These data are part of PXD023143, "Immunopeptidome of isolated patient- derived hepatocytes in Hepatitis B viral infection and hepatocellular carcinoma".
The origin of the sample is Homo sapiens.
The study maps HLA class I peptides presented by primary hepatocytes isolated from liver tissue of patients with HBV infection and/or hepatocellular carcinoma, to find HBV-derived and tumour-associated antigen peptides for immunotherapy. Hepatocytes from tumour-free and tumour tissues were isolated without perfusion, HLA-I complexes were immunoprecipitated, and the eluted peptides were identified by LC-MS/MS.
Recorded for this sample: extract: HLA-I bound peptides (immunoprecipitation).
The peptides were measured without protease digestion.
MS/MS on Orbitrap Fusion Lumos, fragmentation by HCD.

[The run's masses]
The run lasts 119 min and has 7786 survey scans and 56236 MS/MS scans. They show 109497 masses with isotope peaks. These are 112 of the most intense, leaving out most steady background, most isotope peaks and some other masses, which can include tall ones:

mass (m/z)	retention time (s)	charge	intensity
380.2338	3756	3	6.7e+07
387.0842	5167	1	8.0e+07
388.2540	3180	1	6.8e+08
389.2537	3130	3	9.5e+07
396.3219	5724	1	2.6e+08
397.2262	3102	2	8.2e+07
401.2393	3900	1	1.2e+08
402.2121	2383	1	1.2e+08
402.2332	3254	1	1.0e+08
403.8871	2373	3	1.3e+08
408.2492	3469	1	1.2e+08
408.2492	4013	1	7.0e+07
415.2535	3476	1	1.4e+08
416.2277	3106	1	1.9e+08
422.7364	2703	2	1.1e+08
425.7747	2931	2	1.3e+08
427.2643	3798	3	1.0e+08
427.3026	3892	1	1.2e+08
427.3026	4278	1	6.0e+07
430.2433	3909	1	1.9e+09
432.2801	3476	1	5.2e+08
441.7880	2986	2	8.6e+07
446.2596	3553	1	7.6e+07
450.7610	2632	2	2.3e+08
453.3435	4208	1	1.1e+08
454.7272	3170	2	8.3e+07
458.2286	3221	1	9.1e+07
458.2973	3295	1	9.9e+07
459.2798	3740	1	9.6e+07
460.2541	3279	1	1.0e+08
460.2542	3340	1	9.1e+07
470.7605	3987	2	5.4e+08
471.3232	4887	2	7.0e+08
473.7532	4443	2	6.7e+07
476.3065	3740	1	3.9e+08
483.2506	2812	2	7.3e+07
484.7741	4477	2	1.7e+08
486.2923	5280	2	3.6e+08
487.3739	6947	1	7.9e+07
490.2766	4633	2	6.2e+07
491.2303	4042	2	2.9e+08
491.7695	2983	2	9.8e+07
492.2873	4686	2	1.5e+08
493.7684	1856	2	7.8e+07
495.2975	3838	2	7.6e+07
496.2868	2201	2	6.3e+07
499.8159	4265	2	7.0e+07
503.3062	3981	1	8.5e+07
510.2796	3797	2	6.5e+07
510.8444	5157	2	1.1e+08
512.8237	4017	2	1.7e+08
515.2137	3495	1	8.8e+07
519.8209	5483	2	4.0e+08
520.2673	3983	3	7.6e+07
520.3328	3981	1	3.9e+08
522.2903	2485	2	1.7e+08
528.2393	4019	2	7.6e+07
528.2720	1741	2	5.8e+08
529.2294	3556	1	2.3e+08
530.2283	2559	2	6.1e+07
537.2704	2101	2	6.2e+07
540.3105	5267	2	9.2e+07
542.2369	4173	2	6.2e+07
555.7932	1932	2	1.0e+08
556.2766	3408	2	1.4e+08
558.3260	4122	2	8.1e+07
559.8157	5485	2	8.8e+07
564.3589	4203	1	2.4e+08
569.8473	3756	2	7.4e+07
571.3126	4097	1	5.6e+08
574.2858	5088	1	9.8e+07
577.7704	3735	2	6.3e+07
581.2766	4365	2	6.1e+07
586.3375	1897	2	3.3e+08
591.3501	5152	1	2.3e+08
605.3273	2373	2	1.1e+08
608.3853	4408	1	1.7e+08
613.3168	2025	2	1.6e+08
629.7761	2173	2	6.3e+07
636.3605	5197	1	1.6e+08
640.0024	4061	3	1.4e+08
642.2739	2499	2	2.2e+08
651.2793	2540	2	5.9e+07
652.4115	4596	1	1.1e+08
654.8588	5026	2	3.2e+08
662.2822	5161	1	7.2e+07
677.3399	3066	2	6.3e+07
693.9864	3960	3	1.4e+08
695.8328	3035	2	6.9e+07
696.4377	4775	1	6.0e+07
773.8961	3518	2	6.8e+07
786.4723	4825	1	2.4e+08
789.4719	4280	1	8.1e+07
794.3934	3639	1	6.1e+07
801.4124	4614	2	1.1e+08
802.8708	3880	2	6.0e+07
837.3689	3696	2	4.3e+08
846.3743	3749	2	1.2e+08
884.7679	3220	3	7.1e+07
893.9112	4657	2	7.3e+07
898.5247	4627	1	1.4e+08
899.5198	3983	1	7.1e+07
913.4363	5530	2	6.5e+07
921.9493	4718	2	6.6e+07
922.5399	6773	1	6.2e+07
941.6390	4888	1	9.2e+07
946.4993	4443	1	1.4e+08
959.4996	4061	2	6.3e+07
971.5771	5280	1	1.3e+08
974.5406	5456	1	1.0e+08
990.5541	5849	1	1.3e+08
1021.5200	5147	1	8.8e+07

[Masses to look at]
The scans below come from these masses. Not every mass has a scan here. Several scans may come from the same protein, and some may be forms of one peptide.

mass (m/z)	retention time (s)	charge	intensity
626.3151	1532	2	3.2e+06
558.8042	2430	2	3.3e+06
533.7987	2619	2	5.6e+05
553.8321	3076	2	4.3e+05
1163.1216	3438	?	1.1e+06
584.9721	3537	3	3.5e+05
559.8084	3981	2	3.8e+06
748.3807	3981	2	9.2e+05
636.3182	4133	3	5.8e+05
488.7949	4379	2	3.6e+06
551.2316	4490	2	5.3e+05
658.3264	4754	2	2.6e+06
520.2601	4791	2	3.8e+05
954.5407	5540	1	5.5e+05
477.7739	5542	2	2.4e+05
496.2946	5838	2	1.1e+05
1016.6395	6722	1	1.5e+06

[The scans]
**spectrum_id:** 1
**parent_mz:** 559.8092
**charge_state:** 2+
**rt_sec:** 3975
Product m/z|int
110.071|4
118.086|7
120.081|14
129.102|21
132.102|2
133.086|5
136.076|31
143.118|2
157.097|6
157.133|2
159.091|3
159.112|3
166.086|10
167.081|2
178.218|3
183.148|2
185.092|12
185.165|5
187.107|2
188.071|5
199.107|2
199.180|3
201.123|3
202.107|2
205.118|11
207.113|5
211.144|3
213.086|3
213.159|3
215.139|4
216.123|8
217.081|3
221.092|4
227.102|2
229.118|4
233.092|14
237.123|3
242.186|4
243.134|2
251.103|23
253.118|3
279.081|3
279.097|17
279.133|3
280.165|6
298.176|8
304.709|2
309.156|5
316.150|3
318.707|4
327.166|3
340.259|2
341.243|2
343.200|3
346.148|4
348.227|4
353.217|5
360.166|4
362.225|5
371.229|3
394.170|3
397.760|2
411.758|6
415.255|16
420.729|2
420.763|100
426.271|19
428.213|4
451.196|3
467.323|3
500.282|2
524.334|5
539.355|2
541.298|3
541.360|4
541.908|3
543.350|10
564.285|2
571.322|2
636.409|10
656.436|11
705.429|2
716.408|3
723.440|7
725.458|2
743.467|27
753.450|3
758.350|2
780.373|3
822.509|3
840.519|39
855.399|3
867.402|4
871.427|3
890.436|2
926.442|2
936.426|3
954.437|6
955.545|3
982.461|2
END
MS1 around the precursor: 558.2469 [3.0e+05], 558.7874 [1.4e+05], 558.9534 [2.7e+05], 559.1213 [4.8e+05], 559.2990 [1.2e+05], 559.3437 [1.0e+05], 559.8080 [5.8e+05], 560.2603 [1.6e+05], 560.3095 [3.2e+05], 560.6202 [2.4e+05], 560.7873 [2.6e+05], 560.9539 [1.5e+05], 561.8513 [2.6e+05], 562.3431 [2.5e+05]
Sequence: YDPSLKPLSV (firm)
Source protein: Carbonic anhydrase 2 (CA2, P00918)
Peak assignments: y1 (118.086) | imm. Y (136.076) | PS-CO internal (157.097) | PS-H2O internal (167.081) | PL-CO internal (183.148) | PS internal (185.092) | y2-H2O (187.107) | SL internal (201.123) | y2 (205.118) | PL internal (211.144) | DP internal (213.086) | LK internal (242.186) | a2 (251.103) | b2 (279.097) | PSL-H2O internal (280.165) | PSL internal (298.176) | y8-H2O++ (411.758) | y4 (415.255) | y8++ (420.763) | PSLK internal (426.271) | y5 (543.350) | PSLKPL internal (636.409) | y6 (656.436) | y7-H2O (725.458) | y7 (743.467) | y8-H2O (822.509) | y8 (840.519) | y9 (955.545)
Another precursor seems to contribute: M[Oxidation]TIRFDSSF/2 at m/z 560.26, with y1 (166.086) | y2 (253.118) | y6 (758.350) | b6 (780.373) | b7 (867.402) | y7 (871.427) | b8 (954.437)

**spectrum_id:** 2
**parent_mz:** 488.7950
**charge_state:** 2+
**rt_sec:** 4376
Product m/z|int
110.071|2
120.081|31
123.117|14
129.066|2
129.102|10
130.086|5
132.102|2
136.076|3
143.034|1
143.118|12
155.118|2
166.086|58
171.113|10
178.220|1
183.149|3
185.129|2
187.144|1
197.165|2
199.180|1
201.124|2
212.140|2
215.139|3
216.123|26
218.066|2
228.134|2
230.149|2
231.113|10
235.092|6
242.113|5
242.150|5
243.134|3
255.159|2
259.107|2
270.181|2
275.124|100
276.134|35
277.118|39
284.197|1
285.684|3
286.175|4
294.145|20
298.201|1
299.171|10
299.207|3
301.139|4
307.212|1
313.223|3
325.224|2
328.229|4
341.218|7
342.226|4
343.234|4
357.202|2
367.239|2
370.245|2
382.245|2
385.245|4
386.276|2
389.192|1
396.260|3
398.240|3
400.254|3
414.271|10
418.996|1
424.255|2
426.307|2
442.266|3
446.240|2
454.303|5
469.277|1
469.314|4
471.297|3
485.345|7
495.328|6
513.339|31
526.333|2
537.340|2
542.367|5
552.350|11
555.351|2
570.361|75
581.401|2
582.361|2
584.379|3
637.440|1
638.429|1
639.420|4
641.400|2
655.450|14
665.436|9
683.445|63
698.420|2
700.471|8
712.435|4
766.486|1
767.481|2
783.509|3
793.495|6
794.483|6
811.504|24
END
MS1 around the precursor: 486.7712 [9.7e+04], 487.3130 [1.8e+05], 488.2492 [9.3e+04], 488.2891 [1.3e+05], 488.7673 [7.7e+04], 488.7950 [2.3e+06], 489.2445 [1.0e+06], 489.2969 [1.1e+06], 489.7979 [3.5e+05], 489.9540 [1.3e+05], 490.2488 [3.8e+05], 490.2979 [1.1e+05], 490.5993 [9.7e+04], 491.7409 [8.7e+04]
Sequence: KTLAVGIQF (firm)
Source protein: Solute carrier organic anion transporter family member 2B1 (SLCO2B1, O94956)
Peak assignments: imm. F (120.081) | AV-CO internal (143.118) | y1 (166.086) | AV internal (171.113) | LA internal (185.129) | TL-CO internal (187.144) | b2-H2O (212.140) | TL internal (215.139) | AVG internal (228.134) | b2 (230.149) | IQ internal (242.150) | VGI internal (270.181) | y2-H2O (276.134) | y2-NH3 (277.118) | LAV internal (284.197) | b6++ (285.684) | TLA internal (286.175) | y2 (294.145) | GIQ internal (299.171) | b3-H2O (325.224) | LAVG internal (341.218) | b7++ (342.226) | b3 (343.234) | TLAV internal (385.245) | a4 (386.276) | b4-H2O (396.260) | VGIQ internal (398.240) | b4 (414.271) | y4-H2O (446.240) | a5 (485.345) | b5-H2O (495.328) | b5 (513.339) | a6 (542.367) | b6-H2O (552.350) | b6 (570.361) | a7 (655.450) | b7-H2O (665.436) | b7 (683.445) | a8 (783.509) | b8-H2O (793.495) | b8-NH3 (794.483) | b8 (811.504)

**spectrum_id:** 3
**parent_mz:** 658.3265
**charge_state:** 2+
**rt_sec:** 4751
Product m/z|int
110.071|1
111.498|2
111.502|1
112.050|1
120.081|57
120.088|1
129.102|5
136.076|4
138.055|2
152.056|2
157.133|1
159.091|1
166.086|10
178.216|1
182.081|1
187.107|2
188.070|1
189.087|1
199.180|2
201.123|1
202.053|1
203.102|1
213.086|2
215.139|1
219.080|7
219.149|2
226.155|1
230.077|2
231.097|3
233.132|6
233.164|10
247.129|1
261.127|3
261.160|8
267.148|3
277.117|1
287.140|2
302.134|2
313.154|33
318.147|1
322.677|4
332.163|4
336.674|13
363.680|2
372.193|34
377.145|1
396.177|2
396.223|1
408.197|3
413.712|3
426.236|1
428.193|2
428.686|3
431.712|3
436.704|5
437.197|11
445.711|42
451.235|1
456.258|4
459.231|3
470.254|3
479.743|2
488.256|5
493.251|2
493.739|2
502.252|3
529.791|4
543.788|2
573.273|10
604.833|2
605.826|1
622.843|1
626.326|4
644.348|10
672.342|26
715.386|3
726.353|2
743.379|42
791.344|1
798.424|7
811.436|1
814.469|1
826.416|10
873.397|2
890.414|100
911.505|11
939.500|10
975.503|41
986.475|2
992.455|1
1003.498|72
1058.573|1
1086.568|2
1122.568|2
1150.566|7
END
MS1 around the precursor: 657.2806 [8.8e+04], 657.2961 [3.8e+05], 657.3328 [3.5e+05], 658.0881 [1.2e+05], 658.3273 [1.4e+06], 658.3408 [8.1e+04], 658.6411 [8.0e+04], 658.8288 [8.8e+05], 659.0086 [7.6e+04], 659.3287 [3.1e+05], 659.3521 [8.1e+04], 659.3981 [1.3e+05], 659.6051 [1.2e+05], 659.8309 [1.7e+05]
Sequence: RSSQNVAM[Oxidation]IFF (firm)
Source protein: Corticotropin-releasing factor-binding protein (CRHBP, P24387)
Peak assignments: imm. F (120.081) | y1 (166.086) | AM[Oxidation] internal (219.080) | M[Oxidation]I-CO internal (233.132) | IF-CO internal (233.164) | M[Oxidation]I internal (261.127) | IF internal (261.160) | b5++ (287.140) | y2 (313.154) | VAM[Oxidation] internal (318.147) | AM[Oxidation]I internal (332.163) | b6++ (336.674) | b7-NH3++ (363.680) | b7++ (372.193) | M[Oxidation]IF internal (408.197) | y3 (426.236) | b8-H2O++ (436.704) | b8-NH3++ (437.197) | b8++ (445.711) | b4 (459.231) | b9-H2O++ (493.251) | b9-NH3++ (493.739) | b9++ (502.252) | b5 (573.273) | p-CH4SO++ (626.326) | a6 (644.348) | b6 (672.342) | a7 (715.386) | b7-NH3 (726.353) | b7 (743.379) | b8-CH4SO (826.416) | b8 (890.414) | b9-CH4SO (939.500) | a9 (975.503) | b9-NH3 (986.475) | b9 (1003.498) | b10-CH4SO (1086.568) | a10 (1122.568) | b10 (1150.566)

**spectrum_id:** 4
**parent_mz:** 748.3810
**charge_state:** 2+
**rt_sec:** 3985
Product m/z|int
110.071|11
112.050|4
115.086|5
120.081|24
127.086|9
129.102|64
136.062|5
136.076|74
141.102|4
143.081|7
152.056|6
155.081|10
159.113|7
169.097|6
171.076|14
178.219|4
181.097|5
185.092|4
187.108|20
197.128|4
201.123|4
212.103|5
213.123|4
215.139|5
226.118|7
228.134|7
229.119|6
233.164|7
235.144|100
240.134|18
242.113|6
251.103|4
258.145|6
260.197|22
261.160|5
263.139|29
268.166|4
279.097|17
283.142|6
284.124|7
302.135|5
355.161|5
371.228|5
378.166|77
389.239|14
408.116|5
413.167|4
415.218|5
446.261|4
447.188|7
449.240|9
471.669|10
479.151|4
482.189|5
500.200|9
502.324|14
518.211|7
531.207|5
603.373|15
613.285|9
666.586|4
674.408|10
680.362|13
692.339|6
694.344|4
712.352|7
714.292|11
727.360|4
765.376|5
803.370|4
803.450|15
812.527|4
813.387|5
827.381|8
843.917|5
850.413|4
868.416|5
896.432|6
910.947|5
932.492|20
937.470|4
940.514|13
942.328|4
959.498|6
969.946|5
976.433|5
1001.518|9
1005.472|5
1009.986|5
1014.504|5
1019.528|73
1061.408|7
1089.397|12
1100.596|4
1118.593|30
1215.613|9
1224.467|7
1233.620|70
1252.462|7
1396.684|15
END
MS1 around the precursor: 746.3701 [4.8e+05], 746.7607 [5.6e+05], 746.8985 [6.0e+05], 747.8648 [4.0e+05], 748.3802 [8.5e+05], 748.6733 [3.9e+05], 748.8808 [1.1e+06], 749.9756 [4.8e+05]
Sequence: VYDVSEEATIEKI (firm)
Source protein: Mitochondrial Rho GTPase 2 (RHOT2, Q8IXI1)
Peak assignments: imm. Y (136.076) | VS-CO internal (159.113) | VS-H2O internal (169.097) | VS internal (187.108) | TI-H2O internal (197.128) | TI internal (215.139) | a2 (235.144) | EK-H2O internal (240.134) | YD-CO internal (251.103) | EK internal (258.145) | y2 (260.197) | b2 (263.139) | YD internal (279.097) | DVS-H2O internal (284.124) | DVS internal (302.135) | y3-H2O (371.228) | b3 (378.166) | y3 (389.239) | EATI internal (415.218) | y4 (502.324) | y5 (603.373) | y6 (674.408) | y7 (803.450) | y8 (932.492) | b9-H2O (976.433) | y9-H2O (1001.518) | y9 (1019.528) | y10 (1118.593) | y11-H2O (1215.613) | y11 (1233.620) | y12 (1396.684)

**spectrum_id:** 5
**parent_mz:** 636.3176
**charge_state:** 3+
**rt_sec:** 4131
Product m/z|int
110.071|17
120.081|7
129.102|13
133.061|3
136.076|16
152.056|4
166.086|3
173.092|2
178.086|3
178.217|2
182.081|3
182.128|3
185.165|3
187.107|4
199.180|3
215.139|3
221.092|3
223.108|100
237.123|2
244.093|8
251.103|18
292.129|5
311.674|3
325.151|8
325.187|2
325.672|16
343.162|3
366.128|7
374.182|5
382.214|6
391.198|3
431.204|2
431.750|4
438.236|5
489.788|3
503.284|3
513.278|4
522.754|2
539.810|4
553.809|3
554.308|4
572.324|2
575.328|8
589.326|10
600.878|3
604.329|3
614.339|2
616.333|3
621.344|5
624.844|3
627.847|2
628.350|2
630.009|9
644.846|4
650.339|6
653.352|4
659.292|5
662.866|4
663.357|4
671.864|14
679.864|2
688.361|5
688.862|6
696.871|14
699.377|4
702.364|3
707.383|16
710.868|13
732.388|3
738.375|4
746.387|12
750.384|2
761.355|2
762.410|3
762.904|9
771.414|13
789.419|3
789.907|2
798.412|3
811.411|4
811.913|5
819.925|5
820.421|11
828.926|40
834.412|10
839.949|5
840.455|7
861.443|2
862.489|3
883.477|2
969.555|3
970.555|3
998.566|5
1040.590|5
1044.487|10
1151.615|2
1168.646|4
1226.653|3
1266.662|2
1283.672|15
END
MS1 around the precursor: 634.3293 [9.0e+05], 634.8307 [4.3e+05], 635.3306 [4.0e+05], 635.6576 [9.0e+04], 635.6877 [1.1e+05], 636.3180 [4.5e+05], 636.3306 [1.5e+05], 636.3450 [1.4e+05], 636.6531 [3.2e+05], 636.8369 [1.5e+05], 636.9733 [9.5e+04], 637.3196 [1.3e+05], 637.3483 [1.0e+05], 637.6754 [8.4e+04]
Sequence: SYDQATSLRILNNGHAF (firm)
Source protein: Carbonic anhydrase 2 (CA2, P00918)
Peak assignments: imm. H (110.071) | imm. F (120.081) | imm. Y (136.076) | y1 (166.086) | AT internal (173.092) | a2 (223.108) | y2 (237.123) | DQ internal (244.093) | b2 (251.103) | b3 (366.128) | y3 (374.182) | y4 (431.204) | y11++ (621.344) | y6 (659.292) | y12-H2O++ (662.866) | y12-NH3++ (663.357) | y12++ (671.864) | y13++ (707.383) | y14-H2O++ (762.410) | y14-NH3++ (762.904) | y14++ (771.414) | y15-H2O++ (819.925) | y15-NH3++ (820.421) | y15++ (828.926)

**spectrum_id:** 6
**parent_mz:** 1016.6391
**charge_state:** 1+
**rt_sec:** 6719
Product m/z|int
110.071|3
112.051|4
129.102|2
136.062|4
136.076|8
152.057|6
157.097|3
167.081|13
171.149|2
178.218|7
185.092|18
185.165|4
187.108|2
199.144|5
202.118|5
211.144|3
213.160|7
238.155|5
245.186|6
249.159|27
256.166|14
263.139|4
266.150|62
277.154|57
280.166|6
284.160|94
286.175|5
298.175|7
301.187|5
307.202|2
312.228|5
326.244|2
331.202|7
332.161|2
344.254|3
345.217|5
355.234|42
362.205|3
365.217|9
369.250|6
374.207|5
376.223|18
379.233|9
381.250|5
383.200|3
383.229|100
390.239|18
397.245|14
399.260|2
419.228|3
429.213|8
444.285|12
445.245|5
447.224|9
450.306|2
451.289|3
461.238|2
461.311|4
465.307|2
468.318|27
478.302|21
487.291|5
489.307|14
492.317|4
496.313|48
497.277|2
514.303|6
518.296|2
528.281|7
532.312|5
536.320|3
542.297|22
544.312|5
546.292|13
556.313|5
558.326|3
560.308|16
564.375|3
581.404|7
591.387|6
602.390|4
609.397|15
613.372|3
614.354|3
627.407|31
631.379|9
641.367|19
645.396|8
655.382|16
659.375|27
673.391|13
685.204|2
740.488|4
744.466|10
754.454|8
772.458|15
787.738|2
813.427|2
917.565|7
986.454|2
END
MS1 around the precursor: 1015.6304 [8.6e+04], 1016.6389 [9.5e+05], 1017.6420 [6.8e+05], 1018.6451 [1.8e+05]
Sequence: YLLPSVVLL (firm)
Source protein: 1-acyl-sn-glycerol-3-phosphate acyltransferase epsilon (AGPAT5, Q9NUQ2)
Peak assignments: imm. Y (136.076) | y2 (245.186) | a2 (249.159) | PSV-H2O internal (266.150) | b2 (277.154) | LPS-H2O internal (280.166) | PSV internal (284.160) | SVV internal (286.175) | LPS internal (298.175) | VVL internal (312.228) | y3-H2O (326.244) | y3 (344.254) | PSVV internal (383.229) | b3 (390.239) | LPSV internal (397.245) | SVVL internal (399.260) | b4 (487.291) | PSVVL internal (496.313) | b5-H2O (556.313) | y6-H2O (609.397) | y6 (627.407) | a6 (645.396) | b6-H2O (655.382) | b6 (673.391) | y7 (740.488) | a7 (744.466) | b7-H2O (754.454) | b7 (772.458)

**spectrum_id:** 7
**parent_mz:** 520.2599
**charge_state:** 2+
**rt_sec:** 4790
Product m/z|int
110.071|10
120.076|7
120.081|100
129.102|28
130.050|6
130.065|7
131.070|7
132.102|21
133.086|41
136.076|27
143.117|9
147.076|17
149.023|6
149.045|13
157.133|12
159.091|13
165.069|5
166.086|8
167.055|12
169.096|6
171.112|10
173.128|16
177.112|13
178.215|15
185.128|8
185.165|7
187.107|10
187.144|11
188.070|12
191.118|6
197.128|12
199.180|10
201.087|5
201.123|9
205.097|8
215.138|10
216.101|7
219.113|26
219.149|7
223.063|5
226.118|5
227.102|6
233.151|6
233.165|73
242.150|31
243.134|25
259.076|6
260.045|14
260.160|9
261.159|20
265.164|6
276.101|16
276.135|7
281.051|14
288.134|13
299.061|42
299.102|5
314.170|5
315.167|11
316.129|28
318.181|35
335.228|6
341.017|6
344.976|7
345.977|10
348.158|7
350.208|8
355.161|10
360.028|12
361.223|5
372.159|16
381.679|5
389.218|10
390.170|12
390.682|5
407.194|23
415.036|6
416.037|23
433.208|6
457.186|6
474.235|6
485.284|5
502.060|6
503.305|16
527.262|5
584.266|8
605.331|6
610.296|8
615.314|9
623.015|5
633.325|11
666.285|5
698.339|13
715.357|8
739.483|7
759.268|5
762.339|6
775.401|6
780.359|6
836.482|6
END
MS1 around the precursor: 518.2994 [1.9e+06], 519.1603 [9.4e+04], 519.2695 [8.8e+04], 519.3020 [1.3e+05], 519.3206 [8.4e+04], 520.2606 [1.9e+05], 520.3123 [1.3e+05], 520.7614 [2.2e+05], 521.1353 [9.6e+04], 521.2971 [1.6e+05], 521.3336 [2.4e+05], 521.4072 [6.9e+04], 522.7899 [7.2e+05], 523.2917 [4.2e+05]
Sequence: FLGDSIM[Oxidation]QL (firm)
Source protein: Ribonuclease 3 (DROSHA, Q9NRR4)
Peak assignments: imm. F (120.081) | y1 (132.102) | a2 (233.165) | y2-H2O (242.150) | y2-NH3 (243.134) | y2 (260.160) | b2 (261.159) | b3 (318.181) | SIM[Oxidation] internal (348.158) | y3-NH3 (390.170) | y3 (407.194) | b4 (433.208) | a6 (605.331) | b6-H2O (615.314) | b6 (633.325) | y7-CH4SO (715.357) | b7 (780.359)

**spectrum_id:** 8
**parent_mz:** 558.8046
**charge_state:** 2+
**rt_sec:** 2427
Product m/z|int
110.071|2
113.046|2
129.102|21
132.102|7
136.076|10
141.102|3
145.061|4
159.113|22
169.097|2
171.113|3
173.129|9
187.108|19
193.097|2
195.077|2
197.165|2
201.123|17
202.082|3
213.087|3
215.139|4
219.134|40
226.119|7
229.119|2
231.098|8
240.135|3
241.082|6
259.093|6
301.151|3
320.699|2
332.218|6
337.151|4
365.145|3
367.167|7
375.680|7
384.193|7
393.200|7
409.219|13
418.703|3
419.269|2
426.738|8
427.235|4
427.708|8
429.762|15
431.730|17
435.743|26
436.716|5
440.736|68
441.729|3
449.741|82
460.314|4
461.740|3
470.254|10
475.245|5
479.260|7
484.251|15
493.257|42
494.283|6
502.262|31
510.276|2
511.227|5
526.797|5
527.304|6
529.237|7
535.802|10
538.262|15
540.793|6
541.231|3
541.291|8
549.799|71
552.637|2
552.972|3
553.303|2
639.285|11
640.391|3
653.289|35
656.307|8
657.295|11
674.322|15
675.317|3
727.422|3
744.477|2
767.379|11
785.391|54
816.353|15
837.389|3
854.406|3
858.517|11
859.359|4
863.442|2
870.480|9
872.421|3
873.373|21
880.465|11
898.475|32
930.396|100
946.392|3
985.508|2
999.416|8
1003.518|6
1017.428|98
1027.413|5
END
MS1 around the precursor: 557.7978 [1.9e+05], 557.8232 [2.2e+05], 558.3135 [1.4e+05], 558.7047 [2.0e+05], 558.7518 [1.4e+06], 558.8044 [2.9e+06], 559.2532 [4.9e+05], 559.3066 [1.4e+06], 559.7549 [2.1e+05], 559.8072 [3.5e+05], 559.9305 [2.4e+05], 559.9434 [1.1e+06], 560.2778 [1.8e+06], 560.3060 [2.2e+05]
Sequence: EENRQKLSL (firm)
Source protein: Myosin-9 (MYH9, P35579)
Peak assignments: y1 (132.102) | y2-H2O (201.123) | y2 (219.134) | a2 (231.098) | b2-H2O (241.082) | b2 (259.093) | y3 (332.218) | b6-H2O++ (384.193) | b6++ (393.200) | y7++ (429.762) | b7-H2O++ (440.736) | b7++ (449.741) | y4 (460.314) | b8-H2O++ (484.251) | b8++ (493.257) | y8++ (494.283) | b4-H2O (511.227) | NRQK internal (527.304) | b4 (529.237) | p-H2O++ (549.799) | b5-H2O (639.285) | b5 (657.295) | y6 (744.477) | b6-H2O (767.379) | b6 (785.391) | y7 (858.517) | a7 (870.480) | b7-H2O (880.465) | b7 (898.475) | b8 (985.508)

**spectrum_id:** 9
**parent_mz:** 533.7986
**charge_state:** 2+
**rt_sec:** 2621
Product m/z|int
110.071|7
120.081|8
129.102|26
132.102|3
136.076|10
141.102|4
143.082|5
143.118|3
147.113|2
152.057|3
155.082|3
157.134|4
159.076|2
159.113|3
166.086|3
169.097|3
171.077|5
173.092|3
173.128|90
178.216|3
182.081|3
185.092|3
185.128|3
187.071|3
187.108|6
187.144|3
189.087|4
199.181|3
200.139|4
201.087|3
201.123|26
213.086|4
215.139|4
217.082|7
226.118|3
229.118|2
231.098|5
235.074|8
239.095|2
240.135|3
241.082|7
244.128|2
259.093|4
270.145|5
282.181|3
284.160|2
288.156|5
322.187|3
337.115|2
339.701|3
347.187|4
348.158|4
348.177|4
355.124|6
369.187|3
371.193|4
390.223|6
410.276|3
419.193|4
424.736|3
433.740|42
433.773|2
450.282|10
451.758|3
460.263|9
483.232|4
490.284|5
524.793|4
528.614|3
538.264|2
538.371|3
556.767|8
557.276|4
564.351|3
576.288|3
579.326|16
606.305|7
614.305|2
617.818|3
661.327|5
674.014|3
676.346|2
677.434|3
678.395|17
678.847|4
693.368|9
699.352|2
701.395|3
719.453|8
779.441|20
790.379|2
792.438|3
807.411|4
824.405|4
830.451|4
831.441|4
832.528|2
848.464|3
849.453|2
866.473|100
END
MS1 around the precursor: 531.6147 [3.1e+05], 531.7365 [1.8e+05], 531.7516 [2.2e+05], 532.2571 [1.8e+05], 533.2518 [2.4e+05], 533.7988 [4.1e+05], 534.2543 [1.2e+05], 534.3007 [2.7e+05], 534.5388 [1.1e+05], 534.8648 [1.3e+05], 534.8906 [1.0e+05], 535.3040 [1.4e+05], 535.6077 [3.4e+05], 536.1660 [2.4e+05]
Sequence: SISTVEKRF (firm)
Source protein: Solute carrier organic anion transporter family member 2B1 (SLCO2B1, O94956)
Peak assignments: imm. F (120.081) | y1 (166.086) | ST-H2O internal (171.077) | a2 (173.128) | ST internal (189.087) | b2 (201.123) | VE internal (229.118) | b3-H2O (270.145) | b3 (288.156) | y2 (322.187) | y5++ (339.701) | b4-H2O (371.193) | y6++ (390.223) | y7-H2O++ (424.736) | y7++ (433.740) | y3 (450.282) | y8++ (490.284) | p-H2O++ (524.793) | y4 (579.326) | y5 (678.395) | y6 (779.441) | y7-H2O (848.464) | y7-NH3 (849.453) | y7 (866.473)

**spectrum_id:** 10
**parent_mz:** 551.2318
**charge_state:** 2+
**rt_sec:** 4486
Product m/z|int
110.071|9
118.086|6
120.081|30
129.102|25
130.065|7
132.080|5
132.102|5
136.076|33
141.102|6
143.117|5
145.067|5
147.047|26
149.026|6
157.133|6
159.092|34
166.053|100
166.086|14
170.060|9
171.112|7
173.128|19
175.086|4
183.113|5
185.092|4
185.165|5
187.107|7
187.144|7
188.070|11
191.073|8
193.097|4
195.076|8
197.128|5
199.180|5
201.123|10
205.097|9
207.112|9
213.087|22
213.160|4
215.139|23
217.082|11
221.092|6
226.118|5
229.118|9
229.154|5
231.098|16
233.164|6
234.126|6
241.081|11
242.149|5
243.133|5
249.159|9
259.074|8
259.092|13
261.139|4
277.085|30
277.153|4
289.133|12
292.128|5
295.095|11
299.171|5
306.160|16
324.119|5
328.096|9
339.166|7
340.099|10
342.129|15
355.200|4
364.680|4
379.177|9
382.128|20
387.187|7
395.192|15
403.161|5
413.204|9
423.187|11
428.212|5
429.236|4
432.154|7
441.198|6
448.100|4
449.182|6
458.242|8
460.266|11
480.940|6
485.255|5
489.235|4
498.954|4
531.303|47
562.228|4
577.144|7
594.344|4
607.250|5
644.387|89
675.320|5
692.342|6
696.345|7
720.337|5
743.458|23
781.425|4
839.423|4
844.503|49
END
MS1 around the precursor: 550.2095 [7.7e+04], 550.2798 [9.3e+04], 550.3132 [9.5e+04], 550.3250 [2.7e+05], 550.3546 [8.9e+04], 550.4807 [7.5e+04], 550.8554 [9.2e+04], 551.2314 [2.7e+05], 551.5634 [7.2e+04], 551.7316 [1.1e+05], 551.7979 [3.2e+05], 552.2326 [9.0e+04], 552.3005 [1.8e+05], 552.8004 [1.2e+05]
Sequence: WFDTGLSEM[Oxidation] (firm)
Source protein: Alpha-crystallin B chain (CRYAB, P02511)
Peak assignments: imm. F (120.081) | imm. W (159.092) | y1 (166.053) | y2-CH4SO (231.098) | y2-H2O (277.085) | y2 (295.095) | a2 (306.160) | y3 (382.128) | DTGL internal (387.187) | b3 (449.182) | b5 (607.250) | a6 (692.342) | b6 (720.337)

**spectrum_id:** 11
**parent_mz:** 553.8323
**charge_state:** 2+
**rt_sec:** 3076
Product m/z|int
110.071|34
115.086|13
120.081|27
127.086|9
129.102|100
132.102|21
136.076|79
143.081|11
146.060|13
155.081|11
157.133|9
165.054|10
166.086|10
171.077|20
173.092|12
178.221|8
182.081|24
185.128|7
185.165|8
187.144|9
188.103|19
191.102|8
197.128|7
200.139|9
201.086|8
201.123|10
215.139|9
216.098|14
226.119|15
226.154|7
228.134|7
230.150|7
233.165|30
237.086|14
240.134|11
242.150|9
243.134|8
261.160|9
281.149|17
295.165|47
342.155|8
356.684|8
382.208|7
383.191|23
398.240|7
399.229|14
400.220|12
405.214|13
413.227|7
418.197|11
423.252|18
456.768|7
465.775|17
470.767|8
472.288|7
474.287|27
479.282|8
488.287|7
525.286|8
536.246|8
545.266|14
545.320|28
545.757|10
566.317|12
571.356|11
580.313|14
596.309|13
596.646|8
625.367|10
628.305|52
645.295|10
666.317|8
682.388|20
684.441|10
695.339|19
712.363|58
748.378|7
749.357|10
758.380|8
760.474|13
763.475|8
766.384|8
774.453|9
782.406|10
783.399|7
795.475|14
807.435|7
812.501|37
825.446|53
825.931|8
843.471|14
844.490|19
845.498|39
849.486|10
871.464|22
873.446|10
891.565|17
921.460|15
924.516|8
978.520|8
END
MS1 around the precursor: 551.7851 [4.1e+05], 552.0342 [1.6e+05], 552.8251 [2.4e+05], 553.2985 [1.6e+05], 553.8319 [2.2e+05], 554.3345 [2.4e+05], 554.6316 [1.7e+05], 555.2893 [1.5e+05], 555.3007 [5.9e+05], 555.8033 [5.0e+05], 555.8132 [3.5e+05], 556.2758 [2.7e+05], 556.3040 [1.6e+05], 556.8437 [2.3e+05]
Sequence: NTKKVIQYL (firm)
Source protein: Myosin-9 (MYH9, P35579) (or a close relative)
Peak assignments: y1 (132.102) | imm. Y (136.076) | a2 (188.103) | b2 (216.098) | b4-NH3++ (228.134) | y2 (295.165) | b7-NH3++ (398.240) | y3-H2O (405.214) | b4 (472.288) | b8-H2O++ (479.282) | b8++ (488.287) | p-NH3++ (545.320) | b5 (571.356) | b6 (684.441) | y6 (763.475) | b7-NH3 (795.475) | b7 (812.501) | y7 (891.565)

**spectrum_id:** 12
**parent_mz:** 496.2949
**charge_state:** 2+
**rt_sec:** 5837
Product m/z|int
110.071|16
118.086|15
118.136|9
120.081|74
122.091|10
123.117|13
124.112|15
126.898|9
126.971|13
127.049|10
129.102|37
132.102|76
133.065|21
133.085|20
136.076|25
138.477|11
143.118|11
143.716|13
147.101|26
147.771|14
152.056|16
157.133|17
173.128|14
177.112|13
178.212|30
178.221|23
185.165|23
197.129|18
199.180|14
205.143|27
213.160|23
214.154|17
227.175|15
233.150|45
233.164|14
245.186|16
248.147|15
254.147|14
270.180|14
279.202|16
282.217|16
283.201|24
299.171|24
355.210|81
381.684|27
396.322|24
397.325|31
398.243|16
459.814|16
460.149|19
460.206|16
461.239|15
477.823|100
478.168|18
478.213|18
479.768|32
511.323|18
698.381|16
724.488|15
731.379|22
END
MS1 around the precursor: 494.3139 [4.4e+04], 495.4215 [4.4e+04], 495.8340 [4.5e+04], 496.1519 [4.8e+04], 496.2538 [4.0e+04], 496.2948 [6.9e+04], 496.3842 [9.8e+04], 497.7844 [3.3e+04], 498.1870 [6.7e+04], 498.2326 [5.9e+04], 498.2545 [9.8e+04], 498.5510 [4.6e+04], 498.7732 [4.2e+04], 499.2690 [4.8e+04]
Sequence: VLQGLTFTL (fair)
Source protein: Antigen peptide transporter 1 (TAP1, Q03518), if the peptide is right
Peak assignments: imm. F (120.081) | y1 (132.102) | a2 (185.165) | b2 (213.160) | y2 (233.150) | LQG internal (299.171) | b4 (398.243) | b5 (511.323)

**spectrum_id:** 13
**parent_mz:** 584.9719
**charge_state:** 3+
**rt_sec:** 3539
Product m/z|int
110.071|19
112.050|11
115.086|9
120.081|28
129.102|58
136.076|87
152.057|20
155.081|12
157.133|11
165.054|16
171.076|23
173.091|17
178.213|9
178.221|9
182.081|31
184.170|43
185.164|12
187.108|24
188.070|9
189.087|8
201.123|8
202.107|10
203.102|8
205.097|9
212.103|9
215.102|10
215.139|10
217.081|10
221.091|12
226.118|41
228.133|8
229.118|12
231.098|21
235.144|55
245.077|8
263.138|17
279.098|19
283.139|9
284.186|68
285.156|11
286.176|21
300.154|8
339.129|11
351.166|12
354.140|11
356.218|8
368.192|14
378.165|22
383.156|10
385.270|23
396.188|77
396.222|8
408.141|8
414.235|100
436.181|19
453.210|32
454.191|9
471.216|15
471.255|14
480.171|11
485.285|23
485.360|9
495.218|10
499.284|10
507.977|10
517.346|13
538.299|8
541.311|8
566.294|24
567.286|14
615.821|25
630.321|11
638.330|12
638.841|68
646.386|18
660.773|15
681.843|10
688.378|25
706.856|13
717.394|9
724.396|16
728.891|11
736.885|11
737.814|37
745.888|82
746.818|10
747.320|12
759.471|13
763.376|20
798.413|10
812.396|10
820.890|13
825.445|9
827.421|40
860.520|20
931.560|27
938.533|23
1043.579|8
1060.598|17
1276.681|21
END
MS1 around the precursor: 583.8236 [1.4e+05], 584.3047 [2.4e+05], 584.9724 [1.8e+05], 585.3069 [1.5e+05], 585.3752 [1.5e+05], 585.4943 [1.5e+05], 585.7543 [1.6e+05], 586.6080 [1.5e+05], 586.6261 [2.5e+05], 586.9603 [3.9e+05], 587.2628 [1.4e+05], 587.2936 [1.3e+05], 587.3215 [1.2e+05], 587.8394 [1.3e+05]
Against scan 4, this peptide measures about 257.15 Da heavier. Recurring here: that scan's b2 and b3. Shifted by that mass: scan 4's y2 to 517.346 (y4 here), y3 to 646.386 (y5 here), y4 to 759.471 (y6 here), y5 to 860.520 (y7 here), y6 to 931.560 (y8 here).
Sequence: VYDVSEEATIEKIRT (firm)
Source protein: Mitochondrial Rho GTPase 2 (RHOT2, Q8IXI1)
Peak assignments: imm. Y (136.076) | a2 (235.144) | b2 (263.138) | ATI internal (286.176) | b3 (378.165) | y4 (517.346) | y11-NH3++ (630.321) | y11++ (638.841) | y5 (646.386) | y12++ (688.378) | y13-H2O++ (736.885) | y13++ (745.888) | y6 (759.471) | y14++ (827.421) | y7 (860.520) | y8 (931.560) | y9-NH3 (1043.579) | y9 (1060.598) | y11 (1276.681)

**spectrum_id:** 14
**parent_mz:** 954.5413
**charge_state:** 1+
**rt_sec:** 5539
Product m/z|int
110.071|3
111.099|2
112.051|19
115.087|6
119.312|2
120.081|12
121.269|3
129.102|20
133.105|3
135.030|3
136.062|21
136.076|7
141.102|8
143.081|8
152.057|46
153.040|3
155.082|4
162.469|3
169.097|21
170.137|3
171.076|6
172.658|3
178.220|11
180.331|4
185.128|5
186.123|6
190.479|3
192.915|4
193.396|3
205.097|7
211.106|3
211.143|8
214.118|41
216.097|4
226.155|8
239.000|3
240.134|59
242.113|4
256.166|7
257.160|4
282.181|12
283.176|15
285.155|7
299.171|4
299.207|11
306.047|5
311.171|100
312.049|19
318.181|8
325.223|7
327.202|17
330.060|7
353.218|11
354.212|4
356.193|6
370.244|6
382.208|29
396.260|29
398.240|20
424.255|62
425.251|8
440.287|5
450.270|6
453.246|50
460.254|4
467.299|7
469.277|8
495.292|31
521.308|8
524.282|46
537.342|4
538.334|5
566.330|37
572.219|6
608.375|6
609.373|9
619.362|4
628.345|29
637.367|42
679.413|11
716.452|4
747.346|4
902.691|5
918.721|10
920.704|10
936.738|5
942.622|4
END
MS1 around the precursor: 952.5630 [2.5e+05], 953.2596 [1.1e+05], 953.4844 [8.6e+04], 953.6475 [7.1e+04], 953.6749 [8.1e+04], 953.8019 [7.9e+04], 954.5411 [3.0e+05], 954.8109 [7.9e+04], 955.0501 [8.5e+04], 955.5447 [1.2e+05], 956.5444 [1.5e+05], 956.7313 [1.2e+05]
Sequence: AAALPAAALW (firm)
Source protein: Antigen peptide transporter 1 (TAP1, Q03518)
Peak assignments: a2 (115.087) | b2 (143.081) | a3 (186.123) | y1 (205.097) | b3 (214.118) | PAA internal (240.134) | AAL internal (256.166) | ALP internal (282.181) | a4 (299.207) | PAAA internal (311.171) | y2 (318.181) | b4 (327.202) | AALP internal (353.218) | a5 (396.260) | b5 (424.255) | y4 (460.254) | a6 (467.299) | b6 (495.292) | a7 (538.334) | b7 (566.330) | a8 (609.373) | b8-H2O (619.362) | y6 (628.345) | b8 (637.367)

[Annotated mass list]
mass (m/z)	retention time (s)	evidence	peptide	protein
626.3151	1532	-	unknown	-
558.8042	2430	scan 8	EENRQKLSL	MYH9
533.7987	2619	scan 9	SISTVEKRF	SLCO2B1
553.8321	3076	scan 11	NTKKVIQYL	MYH9 (or a close relative)
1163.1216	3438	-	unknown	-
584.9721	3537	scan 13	VYDVSEEATIEKIRT	RHOT2
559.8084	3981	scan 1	YDPSLKPLSV	CA2
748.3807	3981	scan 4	VYDVSEEATIEKI	RHOT2
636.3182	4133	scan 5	SYDQATSLRILNNGHAF	CA2
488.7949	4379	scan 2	KTLAVGIQF	SLCO2B1
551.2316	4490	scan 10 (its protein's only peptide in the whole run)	WFDTGLSEM[Oxidation]	CRYAB (rests on one peptide)
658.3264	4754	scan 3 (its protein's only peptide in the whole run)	RSSQNVAM[Oxidation]IFF	CRHBP (rests on one peptide)
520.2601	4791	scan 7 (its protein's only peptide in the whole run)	FLGDSIM[Oxidation]QL	DROSHA (rests on one peptide)
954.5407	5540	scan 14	AAALPAAALW	TAP1
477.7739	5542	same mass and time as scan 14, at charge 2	AAALPAAALW	TAP1
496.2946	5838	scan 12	VLQGLTFTL (uncertain)	TAP1, if the peptide is right
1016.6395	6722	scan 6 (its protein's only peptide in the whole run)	YLLPSVVLL	AGPAT5 (rests on one peptide)

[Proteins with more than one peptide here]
- Scans 1 and 5: 2 peptides of Carbonic anhydrase 2 (CA2, P00918). These scans cover residues 40-66 of its 260 residues.
- Scans 2 and 9: 2 peptides of Solute carrier organic anion transporter family member 2B1 (SLCO2B1, O94956). These scans cover residues 72-80 and 595-603 of its 709 residues.
- Scans 4 and 13: 2 peptides of Mitochondrial Rho GTPase 2 (RHOT2, Q8IXI1). These scans cover residues 81-95 of its 618 residues.
- Scans 8 and 11: 2 peptides of Myosin-9 (MYH9, P35579). These scans cover residues 183-191 and 1319-1327 of its 1960 residues. 1 of the peptides could also come from a close relative.